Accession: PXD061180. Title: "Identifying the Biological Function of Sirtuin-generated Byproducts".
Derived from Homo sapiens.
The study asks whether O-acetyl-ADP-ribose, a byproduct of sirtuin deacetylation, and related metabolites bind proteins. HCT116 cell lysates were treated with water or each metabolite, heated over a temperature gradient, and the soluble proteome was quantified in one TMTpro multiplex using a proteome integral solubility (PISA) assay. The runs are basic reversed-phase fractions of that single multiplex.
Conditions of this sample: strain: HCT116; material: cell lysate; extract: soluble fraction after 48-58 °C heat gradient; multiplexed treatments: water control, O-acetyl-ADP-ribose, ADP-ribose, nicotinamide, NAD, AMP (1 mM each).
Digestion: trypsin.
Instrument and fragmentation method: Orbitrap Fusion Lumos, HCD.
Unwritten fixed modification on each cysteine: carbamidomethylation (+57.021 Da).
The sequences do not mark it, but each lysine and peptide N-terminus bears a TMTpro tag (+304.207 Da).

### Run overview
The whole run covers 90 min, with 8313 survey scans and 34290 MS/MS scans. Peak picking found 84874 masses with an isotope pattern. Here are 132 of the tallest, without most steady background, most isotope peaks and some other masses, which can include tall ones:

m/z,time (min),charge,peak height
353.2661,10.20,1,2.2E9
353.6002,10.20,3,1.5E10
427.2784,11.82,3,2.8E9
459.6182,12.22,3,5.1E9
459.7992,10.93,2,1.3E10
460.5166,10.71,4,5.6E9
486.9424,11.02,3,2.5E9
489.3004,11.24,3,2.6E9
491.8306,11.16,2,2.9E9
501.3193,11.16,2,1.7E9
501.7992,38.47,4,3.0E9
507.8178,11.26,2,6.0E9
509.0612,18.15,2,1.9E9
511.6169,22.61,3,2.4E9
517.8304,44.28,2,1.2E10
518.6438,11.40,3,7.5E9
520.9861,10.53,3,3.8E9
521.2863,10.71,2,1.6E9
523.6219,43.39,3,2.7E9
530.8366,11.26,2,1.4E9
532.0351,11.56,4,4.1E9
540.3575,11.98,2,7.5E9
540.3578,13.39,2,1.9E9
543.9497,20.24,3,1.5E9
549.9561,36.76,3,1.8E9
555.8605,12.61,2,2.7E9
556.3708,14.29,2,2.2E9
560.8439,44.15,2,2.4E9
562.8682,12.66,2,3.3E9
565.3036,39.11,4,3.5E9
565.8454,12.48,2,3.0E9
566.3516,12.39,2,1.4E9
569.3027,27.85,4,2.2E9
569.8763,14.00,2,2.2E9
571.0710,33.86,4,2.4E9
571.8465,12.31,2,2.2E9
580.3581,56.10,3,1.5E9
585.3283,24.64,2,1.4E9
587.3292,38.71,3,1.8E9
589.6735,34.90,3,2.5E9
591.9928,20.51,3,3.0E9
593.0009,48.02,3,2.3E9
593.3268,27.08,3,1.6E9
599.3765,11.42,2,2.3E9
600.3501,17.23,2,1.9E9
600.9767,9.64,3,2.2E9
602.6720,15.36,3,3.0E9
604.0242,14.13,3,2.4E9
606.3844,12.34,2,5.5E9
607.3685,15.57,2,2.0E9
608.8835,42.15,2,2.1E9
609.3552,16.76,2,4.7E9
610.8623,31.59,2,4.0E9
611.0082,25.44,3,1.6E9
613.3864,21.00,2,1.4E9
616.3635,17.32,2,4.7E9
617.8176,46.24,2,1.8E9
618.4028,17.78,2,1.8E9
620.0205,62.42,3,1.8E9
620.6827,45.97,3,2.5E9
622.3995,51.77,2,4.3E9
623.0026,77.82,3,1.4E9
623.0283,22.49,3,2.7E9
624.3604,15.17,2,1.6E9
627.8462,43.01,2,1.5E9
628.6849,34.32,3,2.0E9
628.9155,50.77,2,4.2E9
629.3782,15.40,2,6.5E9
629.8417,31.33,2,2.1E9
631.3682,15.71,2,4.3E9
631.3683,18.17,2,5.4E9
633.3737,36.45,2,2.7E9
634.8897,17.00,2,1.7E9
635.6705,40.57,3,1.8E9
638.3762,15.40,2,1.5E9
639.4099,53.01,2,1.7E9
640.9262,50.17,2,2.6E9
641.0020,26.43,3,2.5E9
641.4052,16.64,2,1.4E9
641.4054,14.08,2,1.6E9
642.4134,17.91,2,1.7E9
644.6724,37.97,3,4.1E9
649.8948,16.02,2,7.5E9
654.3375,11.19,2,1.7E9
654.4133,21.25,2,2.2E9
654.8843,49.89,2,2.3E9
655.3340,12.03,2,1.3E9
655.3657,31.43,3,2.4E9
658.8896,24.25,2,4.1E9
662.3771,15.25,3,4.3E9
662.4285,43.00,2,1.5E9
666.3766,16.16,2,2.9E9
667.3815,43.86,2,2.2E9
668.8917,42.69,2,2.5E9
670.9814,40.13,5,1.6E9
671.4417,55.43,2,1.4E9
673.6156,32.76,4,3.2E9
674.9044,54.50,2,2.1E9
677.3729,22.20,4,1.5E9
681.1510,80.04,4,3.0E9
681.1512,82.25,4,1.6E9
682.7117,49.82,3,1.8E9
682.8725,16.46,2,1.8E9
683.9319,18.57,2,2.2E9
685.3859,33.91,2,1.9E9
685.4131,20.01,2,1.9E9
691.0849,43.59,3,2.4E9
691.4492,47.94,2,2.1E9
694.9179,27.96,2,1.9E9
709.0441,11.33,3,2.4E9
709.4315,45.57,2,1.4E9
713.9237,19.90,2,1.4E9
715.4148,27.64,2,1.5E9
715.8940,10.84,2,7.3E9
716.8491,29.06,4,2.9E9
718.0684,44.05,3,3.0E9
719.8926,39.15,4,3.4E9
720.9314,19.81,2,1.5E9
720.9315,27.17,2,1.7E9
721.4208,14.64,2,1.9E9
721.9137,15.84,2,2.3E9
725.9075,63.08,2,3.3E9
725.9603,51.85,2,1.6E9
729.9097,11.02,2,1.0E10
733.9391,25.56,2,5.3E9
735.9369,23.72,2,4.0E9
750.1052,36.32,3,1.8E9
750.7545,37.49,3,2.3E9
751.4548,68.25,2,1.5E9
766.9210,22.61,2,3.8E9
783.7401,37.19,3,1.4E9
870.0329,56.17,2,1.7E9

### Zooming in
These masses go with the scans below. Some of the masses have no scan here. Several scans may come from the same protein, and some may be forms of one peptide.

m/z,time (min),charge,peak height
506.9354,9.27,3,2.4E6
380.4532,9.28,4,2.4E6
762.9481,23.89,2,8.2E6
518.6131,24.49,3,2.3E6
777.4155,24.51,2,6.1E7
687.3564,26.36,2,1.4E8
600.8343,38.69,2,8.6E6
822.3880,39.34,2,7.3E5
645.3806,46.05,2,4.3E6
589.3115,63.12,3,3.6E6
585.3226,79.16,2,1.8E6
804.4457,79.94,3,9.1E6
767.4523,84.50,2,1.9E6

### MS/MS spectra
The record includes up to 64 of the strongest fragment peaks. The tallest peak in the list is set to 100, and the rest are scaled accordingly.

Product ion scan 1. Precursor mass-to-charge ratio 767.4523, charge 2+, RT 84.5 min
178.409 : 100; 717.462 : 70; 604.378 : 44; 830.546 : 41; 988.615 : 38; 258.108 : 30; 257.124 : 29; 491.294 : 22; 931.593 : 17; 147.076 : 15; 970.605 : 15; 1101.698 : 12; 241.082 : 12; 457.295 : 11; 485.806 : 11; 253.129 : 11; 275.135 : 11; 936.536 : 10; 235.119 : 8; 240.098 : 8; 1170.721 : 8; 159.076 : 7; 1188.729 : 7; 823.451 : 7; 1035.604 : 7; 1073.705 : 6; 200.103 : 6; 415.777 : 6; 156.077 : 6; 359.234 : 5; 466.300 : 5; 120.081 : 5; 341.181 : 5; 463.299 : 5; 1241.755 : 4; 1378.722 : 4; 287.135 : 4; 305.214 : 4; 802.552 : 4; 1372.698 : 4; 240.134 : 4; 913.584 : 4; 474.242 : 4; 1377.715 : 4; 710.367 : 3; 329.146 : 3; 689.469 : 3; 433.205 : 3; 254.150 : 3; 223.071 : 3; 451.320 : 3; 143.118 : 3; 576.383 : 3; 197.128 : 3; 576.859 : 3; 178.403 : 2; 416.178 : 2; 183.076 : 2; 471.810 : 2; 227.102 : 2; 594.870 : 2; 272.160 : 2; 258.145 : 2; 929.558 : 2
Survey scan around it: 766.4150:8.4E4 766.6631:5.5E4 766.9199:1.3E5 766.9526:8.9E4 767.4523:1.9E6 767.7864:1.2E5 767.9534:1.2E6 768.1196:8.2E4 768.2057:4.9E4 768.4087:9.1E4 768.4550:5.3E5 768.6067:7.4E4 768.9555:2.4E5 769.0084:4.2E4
Fragment matches: 147.08 y1+; 275.14 y2+; 433.21 y4+; 491.29 b1+; 604.38 b2+; 717.46 b3+; 830.55 b4+; 931.59 b5+; 988.62 b6+; 1101.70 b7+; 1188.73 b8+; 257.12 y2-H2O+; 258.11 y2-NH3+; 329.15 y3-NH3+; 416.18 y4-NH3+; 913.58 b5-H2O+; 970.61 b6-H2O+; 1170.72 b8-H2O+; 1241.76 b9-H2O+; 463.30 a1+; 576.38 a2+; 689.47 a3+; 802.55 a4+; 1073.71 a7+; 159.08 int TG; 200.10 int AQ; 240.13 int GIS-H2O; 254.15 int LTG-H2O; 258.15 int GIS; 272.16 int LTG; 287.14 int SAQ; 305.21 intact tag
Best hit: WLLLTGISAQQ 99%
Protein: Clathrin heavy chain 1 (CLTC, Q00610)

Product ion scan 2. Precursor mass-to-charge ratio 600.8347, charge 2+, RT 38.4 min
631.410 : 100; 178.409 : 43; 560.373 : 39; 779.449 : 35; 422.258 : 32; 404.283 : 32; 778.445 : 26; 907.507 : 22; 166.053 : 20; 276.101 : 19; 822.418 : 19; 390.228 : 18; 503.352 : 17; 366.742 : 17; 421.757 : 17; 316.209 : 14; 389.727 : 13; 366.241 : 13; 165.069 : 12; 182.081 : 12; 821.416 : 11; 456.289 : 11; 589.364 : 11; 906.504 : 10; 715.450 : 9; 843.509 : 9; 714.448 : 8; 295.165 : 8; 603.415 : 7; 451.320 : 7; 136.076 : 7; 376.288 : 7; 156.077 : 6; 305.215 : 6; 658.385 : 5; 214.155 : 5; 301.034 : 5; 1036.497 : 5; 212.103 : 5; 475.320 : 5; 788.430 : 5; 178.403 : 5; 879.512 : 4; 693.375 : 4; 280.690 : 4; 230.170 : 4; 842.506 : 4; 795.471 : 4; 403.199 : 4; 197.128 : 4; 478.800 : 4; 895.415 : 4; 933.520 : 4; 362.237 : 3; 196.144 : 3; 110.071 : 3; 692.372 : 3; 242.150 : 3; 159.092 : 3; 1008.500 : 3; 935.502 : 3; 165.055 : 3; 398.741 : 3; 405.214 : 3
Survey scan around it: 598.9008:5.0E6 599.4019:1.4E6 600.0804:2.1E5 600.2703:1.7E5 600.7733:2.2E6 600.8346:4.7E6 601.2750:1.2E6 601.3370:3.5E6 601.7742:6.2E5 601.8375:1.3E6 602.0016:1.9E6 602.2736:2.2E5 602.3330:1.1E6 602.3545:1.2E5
Fragment matches: 182.08 y1+; 295.17 y2+; 404.28 b1+; 503.35 b2+; 560.37 b3+; 631.41 b4+; 778.45 b5+; 906.50 b6+; 405.21 y3-H2O+; 714.45 b5-CH4SO+; 842.51 b6-CH4SO+; 376.29 a1+; 603.42 a4+; 276.10 int GAM(+15.99); 136.08 imm(Y); 305.22 intact tag
Best hit: VVGAM(+15.99)QLY 99%
Protein: Clathrin heavy chain 1 (CLTC, Q00610) (or a close relative)

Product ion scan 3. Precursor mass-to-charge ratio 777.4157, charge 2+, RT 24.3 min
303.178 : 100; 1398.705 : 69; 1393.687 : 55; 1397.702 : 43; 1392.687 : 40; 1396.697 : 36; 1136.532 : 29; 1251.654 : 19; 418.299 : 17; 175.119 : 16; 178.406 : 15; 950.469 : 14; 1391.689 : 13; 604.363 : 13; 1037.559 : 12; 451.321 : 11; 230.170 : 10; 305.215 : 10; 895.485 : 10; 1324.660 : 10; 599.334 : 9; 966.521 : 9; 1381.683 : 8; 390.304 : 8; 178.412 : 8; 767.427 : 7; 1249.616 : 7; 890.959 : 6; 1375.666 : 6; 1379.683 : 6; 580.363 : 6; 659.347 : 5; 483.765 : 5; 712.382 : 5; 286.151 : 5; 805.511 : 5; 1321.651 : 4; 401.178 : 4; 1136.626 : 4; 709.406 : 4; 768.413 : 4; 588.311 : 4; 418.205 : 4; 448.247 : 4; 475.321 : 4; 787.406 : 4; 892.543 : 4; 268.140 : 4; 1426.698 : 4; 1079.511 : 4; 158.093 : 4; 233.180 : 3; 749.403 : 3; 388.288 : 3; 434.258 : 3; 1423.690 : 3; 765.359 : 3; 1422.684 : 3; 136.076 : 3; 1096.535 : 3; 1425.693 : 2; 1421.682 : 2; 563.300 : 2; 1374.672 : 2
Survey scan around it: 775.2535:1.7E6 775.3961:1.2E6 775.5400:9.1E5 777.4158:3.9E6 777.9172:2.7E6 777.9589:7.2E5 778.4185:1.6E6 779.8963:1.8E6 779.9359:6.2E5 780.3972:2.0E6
Fragment matches: 175.12 y1+; 303.18 y3+; 418.21 y4+; 588.31 y6+; 659.35 y7+; 787.41 y8+; 950.47 y9+; 1079.51 y10+; 1136.53 y11+; 418.30 b1+; 475.32 b2+; 604.36 b3+; 767.43 b4+; 895.49 b5+; 966.52 b6+; 1037.56 b7+; 1136.63 b8+; 1251.65 b9+; 158.09 y1-NH3+; 286.15 y3-NH3+; 401.18 y4-NH3+; 390.30 a1+; 768.41 precursor-H2O++; 136.08 imm(Y); 305.22 intact tag
Best hit: LGEYQAAVDGAR 99%
Protein: Clathrin heavy chain 1 (CLTC, Q00610)

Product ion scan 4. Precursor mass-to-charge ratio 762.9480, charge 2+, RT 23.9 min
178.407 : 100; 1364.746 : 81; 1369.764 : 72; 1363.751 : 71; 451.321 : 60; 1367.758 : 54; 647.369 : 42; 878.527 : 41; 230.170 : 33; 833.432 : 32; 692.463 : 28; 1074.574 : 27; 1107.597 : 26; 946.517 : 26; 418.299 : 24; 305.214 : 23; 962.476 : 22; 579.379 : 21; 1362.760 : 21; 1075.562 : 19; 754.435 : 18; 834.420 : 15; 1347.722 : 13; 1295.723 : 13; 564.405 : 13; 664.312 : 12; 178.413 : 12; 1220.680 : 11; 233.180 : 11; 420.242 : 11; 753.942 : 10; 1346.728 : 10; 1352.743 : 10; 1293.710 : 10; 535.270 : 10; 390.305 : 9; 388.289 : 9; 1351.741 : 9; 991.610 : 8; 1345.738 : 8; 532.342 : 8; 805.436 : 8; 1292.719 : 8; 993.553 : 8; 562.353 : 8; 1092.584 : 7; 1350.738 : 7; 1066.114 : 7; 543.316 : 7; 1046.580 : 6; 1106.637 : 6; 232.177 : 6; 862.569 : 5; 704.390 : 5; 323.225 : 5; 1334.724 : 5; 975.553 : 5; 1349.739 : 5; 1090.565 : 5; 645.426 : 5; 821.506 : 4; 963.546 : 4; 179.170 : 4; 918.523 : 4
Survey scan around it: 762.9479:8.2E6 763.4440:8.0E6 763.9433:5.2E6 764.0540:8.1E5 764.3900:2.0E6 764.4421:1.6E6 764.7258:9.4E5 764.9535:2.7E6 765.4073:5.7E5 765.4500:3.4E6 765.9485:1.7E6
Fragment matches: 451.32 y1+; 579.38 y2+; 692.46 y3+; 821.51 y4+; 878.53 y5+; 993.55 y6+; 1107.60 y7+; 418.30 b1+; 532.34 b2+; 647.37 b3+; 704.39 b4+; 833.43 b5+; 946.52 b6+; 1074.57 b7+; 562.35 y2-NH3+; 975.55 y6-H2O+; 1090.57 y7-NH3+; 390.31 a1+; 805.44 a5+; 918.52 a6+; 1046.58 a7+; 753.94 precursor-H2O++; 754.44 precursor-NH3++; 305.21 intact tag
Best hit: LNDGELQK 99%
Protein: Putative protein FAM10A5 (ST13P5, Q8NFI4) (or a close relative)

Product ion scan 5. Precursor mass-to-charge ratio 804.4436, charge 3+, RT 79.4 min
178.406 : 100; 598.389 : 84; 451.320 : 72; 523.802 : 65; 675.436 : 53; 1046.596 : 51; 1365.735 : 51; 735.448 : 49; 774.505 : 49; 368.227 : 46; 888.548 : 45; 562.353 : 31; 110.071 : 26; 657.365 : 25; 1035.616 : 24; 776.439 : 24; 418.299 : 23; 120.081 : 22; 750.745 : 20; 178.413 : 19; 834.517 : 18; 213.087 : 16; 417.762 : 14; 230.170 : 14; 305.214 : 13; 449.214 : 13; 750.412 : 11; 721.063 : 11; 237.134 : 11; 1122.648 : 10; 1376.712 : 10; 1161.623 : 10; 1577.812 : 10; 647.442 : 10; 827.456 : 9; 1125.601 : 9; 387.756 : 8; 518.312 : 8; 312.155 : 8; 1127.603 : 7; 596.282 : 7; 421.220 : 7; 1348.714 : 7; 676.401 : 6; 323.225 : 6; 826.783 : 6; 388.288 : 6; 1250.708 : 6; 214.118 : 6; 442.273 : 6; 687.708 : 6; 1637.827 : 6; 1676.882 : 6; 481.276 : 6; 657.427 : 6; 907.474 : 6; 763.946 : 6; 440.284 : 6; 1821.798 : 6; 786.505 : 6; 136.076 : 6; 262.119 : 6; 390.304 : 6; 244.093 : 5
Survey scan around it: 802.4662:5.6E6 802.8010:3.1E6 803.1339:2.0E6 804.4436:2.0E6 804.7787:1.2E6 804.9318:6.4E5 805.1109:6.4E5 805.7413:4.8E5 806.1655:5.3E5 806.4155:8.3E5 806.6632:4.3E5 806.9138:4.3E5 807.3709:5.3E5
Fragment matches: 451.32 y1+; 598.39 y2+; 735.45 y3+; 368.23 y3++; 834.52 y4+; 417.76 y4++; 1046.60 y6+; 523.80 y6++; 1161.62 y7+; 1376.71 y9+; 1637.83 y11+; 418.30 b1+; 562.35 b3+; 675.44 b4+; 774.51 b5+; 888.55 b6+; 1035.62 b7+; 1122.65 b8+; 1250.71 b9+; 1365.74 b10+; 1577.81 b12+; 1676.88 b13+; 907.47 b14++; 657.43 b4-H2O+; 1348.71 b10-NH3+; 390.30 a1+; 647.44 a4+; 213.09 int DP; 214.12 int VN; 237.13 int VH; 244.09 int QD; 262.12 int NF; 312.16 int PDV; 449.21 int PDVH; 596.28 int PDVHF; 110.07 imm(H); 120.08 imm(F); 305.21 intact tag
Best hit: LGSIVNFSQDPDVHFK 99%
Protein: Clathrin heavy chain 1 (CLTC, Q00610)

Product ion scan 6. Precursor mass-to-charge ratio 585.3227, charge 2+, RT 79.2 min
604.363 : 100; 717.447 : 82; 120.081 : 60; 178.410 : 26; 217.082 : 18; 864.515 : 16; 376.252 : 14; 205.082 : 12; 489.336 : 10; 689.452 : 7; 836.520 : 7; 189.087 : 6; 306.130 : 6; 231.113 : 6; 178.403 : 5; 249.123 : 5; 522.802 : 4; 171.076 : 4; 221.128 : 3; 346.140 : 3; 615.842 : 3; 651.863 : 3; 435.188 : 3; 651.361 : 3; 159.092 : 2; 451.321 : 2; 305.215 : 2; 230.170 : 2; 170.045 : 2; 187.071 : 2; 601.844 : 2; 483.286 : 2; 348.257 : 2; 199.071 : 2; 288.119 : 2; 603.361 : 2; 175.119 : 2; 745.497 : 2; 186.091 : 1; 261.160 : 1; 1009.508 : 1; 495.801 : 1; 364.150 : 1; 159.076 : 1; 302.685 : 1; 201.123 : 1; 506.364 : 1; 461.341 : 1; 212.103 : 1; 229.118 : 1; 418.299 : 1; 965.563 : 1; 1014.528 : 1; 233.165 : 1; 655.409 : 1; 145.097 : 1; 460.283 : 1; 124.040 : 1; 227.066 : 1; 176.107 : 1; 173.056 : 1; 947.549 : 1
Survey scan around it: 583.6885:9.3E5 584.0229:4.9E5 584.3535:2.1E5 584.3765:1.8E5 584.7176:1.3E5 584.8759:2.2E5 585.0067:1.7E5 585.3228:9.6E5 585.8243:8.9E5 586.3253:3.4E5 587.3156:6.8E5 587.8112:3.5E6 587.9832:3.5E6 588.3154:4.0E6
Fragment matches: 205.08 y2+; 306.13 y3+; 376.25 b1+; 489.34 b2+; 604.36 b3+; 717.45 b4+; 864.52 b5+; 965.56 b6+; 187.07 y2-H2O+; 288.12 y3-H2O+; 435.19 y4-H2O+; 947.55 b6-H2O+; 348.26 a1+; 461.34 a2+; 689.45 a4+; 836.52 a5+; 189.09 int TD-CO; 199.07 int TD-H2O; 201.12 int ID-CO; 217.08 int TD; 221.13 int FT-CO; 229.12 int ID; 231.11 int FT-H2O; 233.17 int LF-CO; 249.12 int FT; 261.16 int LF; 346.14 int FTD-H2O; 364.15 int FTD; 120.08 imm(F); 305.22 intact tag
Best hit: AIDLFTDA 99%
Protein: Putative protein FAM10A5 (ST13P5, Q8NFI4) (or a close relative)

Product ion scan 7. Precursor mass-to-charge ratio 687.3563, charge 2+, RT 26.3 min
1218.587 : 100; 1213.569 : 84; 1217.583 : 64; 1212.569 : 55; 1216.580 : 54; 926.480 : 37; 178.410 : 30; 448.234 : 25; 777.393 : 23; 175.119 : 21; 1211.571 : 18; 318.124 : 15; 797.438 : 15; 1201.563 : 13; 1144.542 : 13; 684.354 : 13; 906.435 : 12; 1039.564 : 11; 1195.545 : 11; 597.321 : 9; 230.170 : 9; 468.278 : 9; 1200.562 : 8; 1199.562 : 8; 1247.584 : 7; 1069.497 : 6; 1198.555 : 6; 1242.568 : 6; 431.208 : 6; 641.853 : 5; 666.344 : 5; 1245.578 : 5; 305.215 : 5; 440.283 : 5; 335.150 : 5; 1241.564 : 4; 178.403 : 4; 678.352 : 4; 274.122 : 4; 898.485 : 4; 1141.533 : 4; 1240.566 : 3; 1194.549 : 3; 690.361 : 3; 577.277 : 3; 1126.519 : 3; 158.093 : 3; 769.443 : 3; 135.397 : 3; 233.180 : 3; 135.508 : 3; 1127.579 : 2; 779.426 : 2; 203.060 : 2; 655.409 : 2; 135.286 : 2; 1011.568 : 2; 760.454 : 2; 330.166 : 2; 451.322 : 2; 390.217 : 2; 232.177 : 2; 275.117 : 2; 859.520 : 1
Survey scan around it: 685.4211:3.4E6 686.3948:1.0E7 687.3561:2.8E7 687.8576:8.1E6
Fragment matches: 175.12 y1+; 335.15 y2+; 448.23 y3+; 577.28 y4+; 690.36 y5+; 777.39 y6+; 906.44 y7+; 468.28 b1+; 597.32 b2+; 684.35 b3+; 797.44 b4+; 926.48 b5+; 1039.56 b6+; 158.09 y1-NH3+; 318.12 y2-NH3+; 431.21 y3-NH3+; 666.34 b3-H2O+; 779.43 b4-H2O+; 440.28 a1+; 769.44 a4+; 898.49 a5+; 1011.57 a6+; 678.35 precursor-H2O++; 330.17 int ESL; 305.22 intact tag
Best hit: YESLELCR 99%
Protein: Clathrin heavy chain 1 (CLTC, Q00610)

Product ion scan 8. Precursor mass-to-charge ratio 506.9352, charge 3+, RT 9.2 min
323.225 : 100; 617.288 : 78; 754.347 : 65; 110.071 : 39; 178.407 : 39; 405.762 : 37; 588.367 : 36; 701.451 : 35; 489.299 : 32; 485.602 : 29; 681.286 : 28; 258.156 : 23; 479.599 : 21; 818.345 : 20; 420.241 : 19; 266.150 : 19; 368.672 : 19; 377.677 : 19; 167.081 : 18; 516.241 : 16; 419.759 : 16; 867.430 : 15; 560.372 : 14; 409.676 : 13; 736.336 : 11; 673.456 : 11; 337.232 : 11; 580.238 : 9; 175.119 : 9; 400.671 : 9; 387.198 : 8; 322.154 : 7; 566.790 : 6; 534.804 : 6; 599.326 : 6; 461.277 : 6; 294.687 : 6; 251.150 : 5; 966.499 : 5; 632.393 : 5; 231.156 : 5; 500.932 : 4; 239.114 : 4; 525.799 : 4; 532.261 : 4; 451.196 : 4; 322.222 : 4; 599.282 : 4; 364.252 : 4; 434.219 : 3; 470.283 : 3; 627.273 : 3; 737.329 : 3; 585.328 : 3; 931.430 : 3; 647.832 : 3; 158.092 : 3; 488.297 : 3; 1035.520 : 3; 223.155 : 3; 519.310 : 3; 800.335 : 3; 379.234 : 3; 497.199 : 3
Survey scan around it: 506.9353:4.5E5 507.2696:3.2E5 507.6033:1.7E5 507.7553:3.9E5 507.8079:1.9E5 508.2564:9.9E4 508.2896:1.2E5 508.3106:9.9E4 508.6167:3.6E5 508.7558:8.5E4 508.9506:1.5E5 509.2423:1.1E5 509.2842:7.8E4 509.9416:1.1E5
Fragment matches: 175.12 y1+; 322.15 y2+; 451.20 y3+; 580.24 y4+; 681.29 y5+; 818.35 y6+; 409.68 y6++; 931.43 y7+; 489.30 b2+; 588.37 b3+; 701.45 b4+; 419.76 b5++; 470.28 b6++; 534.80 b7++; 599.33 b8++; 158.09 y1-NH3+; 258.16 y2-CH4SO+; 387.20 y3-CH4SO+; 516.24 y4-CH4SO+; 617.29 y5-CH4SO+; 754.35 y6-CH4SO+; 800.34 y6-H2O+; 377.68 y6-CH4SO++; 400.67 y6-H2O++; 867.43 y7-CH4SO+; 966.50 y8-CH4SO+; 461.28 b6-H2O++; 525.80 b7-H2O++; 560.37 a3+; 673.46 a4+; 485.60 precursor-CH4SO+++; 500.93 precursor-H2O+++; 497.20 int HTEE; 110.07 imm(H)
Best hit: PSVLHTEEM(+15.99)R 99%
Protein: Putative protein FAM10A5 (ST13P5, Q8NFI4) (or a close relative)

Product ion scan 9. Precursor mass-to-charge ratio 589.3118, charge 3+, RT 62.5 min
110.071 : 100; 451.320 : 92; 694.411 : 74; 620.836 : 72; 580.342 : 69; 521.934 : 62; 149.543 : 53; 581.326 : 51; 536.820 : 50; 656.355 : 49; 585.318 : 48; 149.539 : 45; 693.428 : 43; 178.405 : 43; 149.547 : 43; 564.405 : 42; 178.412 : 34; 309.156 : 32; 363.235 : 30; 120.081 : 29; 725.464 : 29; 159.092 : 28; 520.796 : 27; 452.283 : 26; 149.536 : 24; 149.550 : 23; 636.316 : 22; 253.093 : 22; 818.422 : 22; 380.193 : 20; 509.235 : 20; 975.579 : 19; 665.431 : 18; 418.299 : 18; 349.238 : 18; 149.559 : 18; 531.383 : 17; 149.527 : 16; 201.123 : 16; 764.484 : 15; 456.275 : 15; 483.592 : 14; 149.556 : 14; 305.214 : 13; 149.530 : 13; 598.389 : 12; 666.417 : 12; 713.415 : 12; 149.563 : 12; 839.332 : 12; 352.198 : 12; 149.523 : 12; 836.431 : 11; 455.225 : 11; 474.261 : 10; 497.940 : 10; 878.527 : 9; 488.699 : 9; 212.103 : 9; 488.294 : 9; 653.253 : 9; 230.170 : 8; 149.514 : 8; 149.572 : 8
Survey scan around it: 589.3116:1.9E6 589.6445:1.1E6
Fragment matches: 455.23 y4+; 418.30 b1+; 531.38 b2+; 725.46 b4+; 363.24 b4++; 456.28 b5++; 520.80 b6++; 585.32 b7++; 620.84 b8++; 656.36 b9++; 110.07 imm(H); 159.09 imm(W); 305.21 intact tag
Best hit: LLGHWEEAAHDLA 99%
Protein: Putative protein FAM10A5 (ST13P5, Q8NFI4) (or a close relative)

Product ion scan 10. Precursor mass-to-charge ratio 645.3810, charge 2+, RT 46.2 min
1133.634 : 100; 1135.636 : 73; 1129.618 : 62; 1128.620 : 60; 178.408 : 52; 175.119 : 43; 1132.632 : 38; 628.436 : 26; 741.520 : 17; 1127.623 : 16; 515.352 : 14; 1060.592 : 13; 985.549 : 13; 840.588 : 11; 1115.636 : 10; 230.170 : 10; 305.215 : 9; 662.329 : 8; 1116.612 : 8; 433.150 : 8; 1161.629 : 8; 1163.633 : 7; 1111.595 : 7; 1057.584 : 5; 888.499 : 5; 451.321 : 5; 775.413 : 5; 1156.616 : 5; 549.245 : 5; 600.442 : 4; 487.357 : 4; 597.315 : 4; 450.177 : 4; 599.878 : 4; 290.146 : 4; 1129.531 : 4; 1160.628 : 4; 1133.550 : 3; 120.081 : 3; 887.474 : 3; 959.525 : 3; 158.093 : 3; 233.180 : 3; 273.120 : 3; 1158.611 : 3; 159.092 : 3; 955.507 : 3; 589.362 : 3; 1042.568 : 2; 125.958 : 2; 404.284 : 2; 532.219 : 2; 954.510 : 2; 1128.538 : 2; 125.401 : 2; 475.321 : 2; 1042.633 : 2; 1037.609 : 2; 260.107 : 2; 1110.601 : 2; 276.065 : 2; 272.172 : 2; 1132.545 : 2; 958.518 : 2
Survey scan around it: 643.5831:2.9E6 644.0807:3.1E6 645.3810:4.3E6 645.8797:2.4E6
Fragment matches: 175.12 y1+; 290.15 y2+; 450.18 y3+; 549.25 y4+; 662.33 y5+; 775.41 y6+; 888.50 y7+; 515.35 b2+; 628.44 b3+; 741.52 b4+; 840.59 b5+; 1115.64 b7+; 158.09 y1-NH3+; 273.12 y2-NH3+; 433.15 y3-NH3+; 532.22 y4-NH3+; 487.36 a2+; 600.44 a3+; 305.22 intact tag
Best hit: PLIIVCDR 99%
Protein: Clathrin heavy chain 1 (CLTC, Q00610) (or a close relative)

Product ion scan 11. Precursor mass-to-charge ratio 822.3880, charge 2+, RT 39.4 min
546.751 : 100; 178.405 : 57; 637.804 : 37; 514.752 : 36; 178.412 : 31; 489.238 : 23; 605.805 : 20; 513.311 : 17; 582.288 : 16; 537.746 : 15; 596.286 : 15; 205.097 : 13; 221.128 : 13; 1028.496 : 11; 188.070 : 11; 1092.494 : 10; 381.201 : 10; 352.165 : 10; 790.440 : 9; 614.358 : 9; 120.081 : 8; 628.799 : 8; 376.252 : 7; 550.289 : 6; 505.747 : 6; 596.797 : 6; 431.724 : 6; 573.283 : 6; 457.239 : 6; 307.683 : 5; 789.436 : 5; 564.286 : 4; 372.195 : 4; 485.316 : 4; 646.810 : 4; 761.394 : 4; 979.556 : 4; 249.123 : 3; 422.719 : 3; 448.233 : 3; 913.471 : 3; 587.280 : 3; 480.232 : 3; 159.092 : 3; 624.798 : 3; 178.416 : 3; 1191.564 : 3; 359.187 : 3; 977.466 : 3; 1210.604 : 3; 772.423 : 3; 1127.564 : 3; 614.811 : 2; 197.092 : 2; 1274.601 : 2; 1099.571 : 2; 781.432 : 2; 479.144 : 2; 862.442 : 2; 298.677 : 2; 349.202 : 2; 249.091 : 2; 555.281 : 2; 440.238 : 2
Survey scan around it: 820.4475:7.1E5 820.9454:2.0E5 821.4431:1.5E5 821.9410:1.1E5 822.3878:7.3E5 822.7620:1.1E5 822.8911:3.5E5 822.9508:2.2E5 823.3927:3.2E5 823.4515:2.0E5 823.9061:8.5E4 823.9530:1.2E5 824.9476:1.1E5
Fragment matches: 205.10 y1+; 352.17 y2+; 376.25 b1+; 513.31 b2+; 614.36 b3+; 761.39 b4+; 862.44 b5+; 431.72 b5++; 977.47 b6+; 489.24 b6++; 1092.49 b7+; 546.75 b7++; 1191.56 b8+; 596.29 b8++; 646.81 b9++; 422.72 b5-H2O++; 913.47 b6-CH4SO+; 480.23 b6-H2O++; 1028.50 b7-CH4SO+; 537.75 b7-H2O++; 1127.56 b8-CH4SO+; 587.28 b8-H2O++; 1274.60 b9-H2O+; 637.80 b9-H2O++; 485.32 a2+; 221.13 int TF-CO; 249.09 int TM(+15.99); 249.12 int TF; 479.14 int M(+15.99)TDD; 120.08 imm(F); 159.09 imm(W)
Best hit: AHTM(+15.99)TDDVTFW 99%
Protein: Clathrin heavy chain 1 (CLTC, Q00610)

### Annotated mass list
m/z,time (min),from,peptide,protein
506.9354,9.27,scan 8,PSVLHTEEM(+15.99)R,ST13P5 (or a close relative)
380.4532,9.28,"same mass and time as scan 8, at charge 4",PSVLHTEEM(+15.99)R,ST13P5 (or a close relative)
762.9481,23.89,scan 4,LNDGELQK,ST13P5 (or a close relative)
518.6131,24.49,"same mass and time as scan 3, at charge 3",LGEYQAAVDGAR,CLTC
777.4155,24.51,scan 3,LGEYQAAVDGAR,CLTC
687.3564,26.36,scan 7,YESLELCR,CLTC
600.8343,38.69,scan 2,VVGAM(+15.99)QLY,CLTC (or a close relative)
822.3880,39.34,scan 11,AHTM(+15.99)TDDVTFW,CLTC
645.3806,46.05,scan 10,PLIIVCDR,CLTC (or a close relative)
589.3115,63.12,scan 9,LLGHWEEAAHDLA,ST13P5 (or a close relative)
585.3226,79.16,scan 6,AIDLFTDA,ST13P5 (or a close relative)
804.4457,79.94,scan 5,LGSIVNFSQDPDVHFK,CLTC
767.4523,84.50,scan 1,WLLLTGISAQQ,CLTC

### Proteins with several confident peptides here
- Scans 1, 2, 3, 5, 7, 10 and 11: 7 peptides of Clathrin heavy chain 1 (CLTC, Q00610). These scans cover residues 101-111, 164-174, 177-184, 430-437, 715-730, 773-780 and 1234-1245 of its 1675 residues. 2 of the peptides could also come from a close relative.
- Scans 4, 6, 8 and 9: 4 peptides of Putative protein FAM10A5 (ST13P5, Q8NFI4). These scans cover residues 20-29, 125-140 and 194-206 of its 369 residues. Each could also come from a close relative.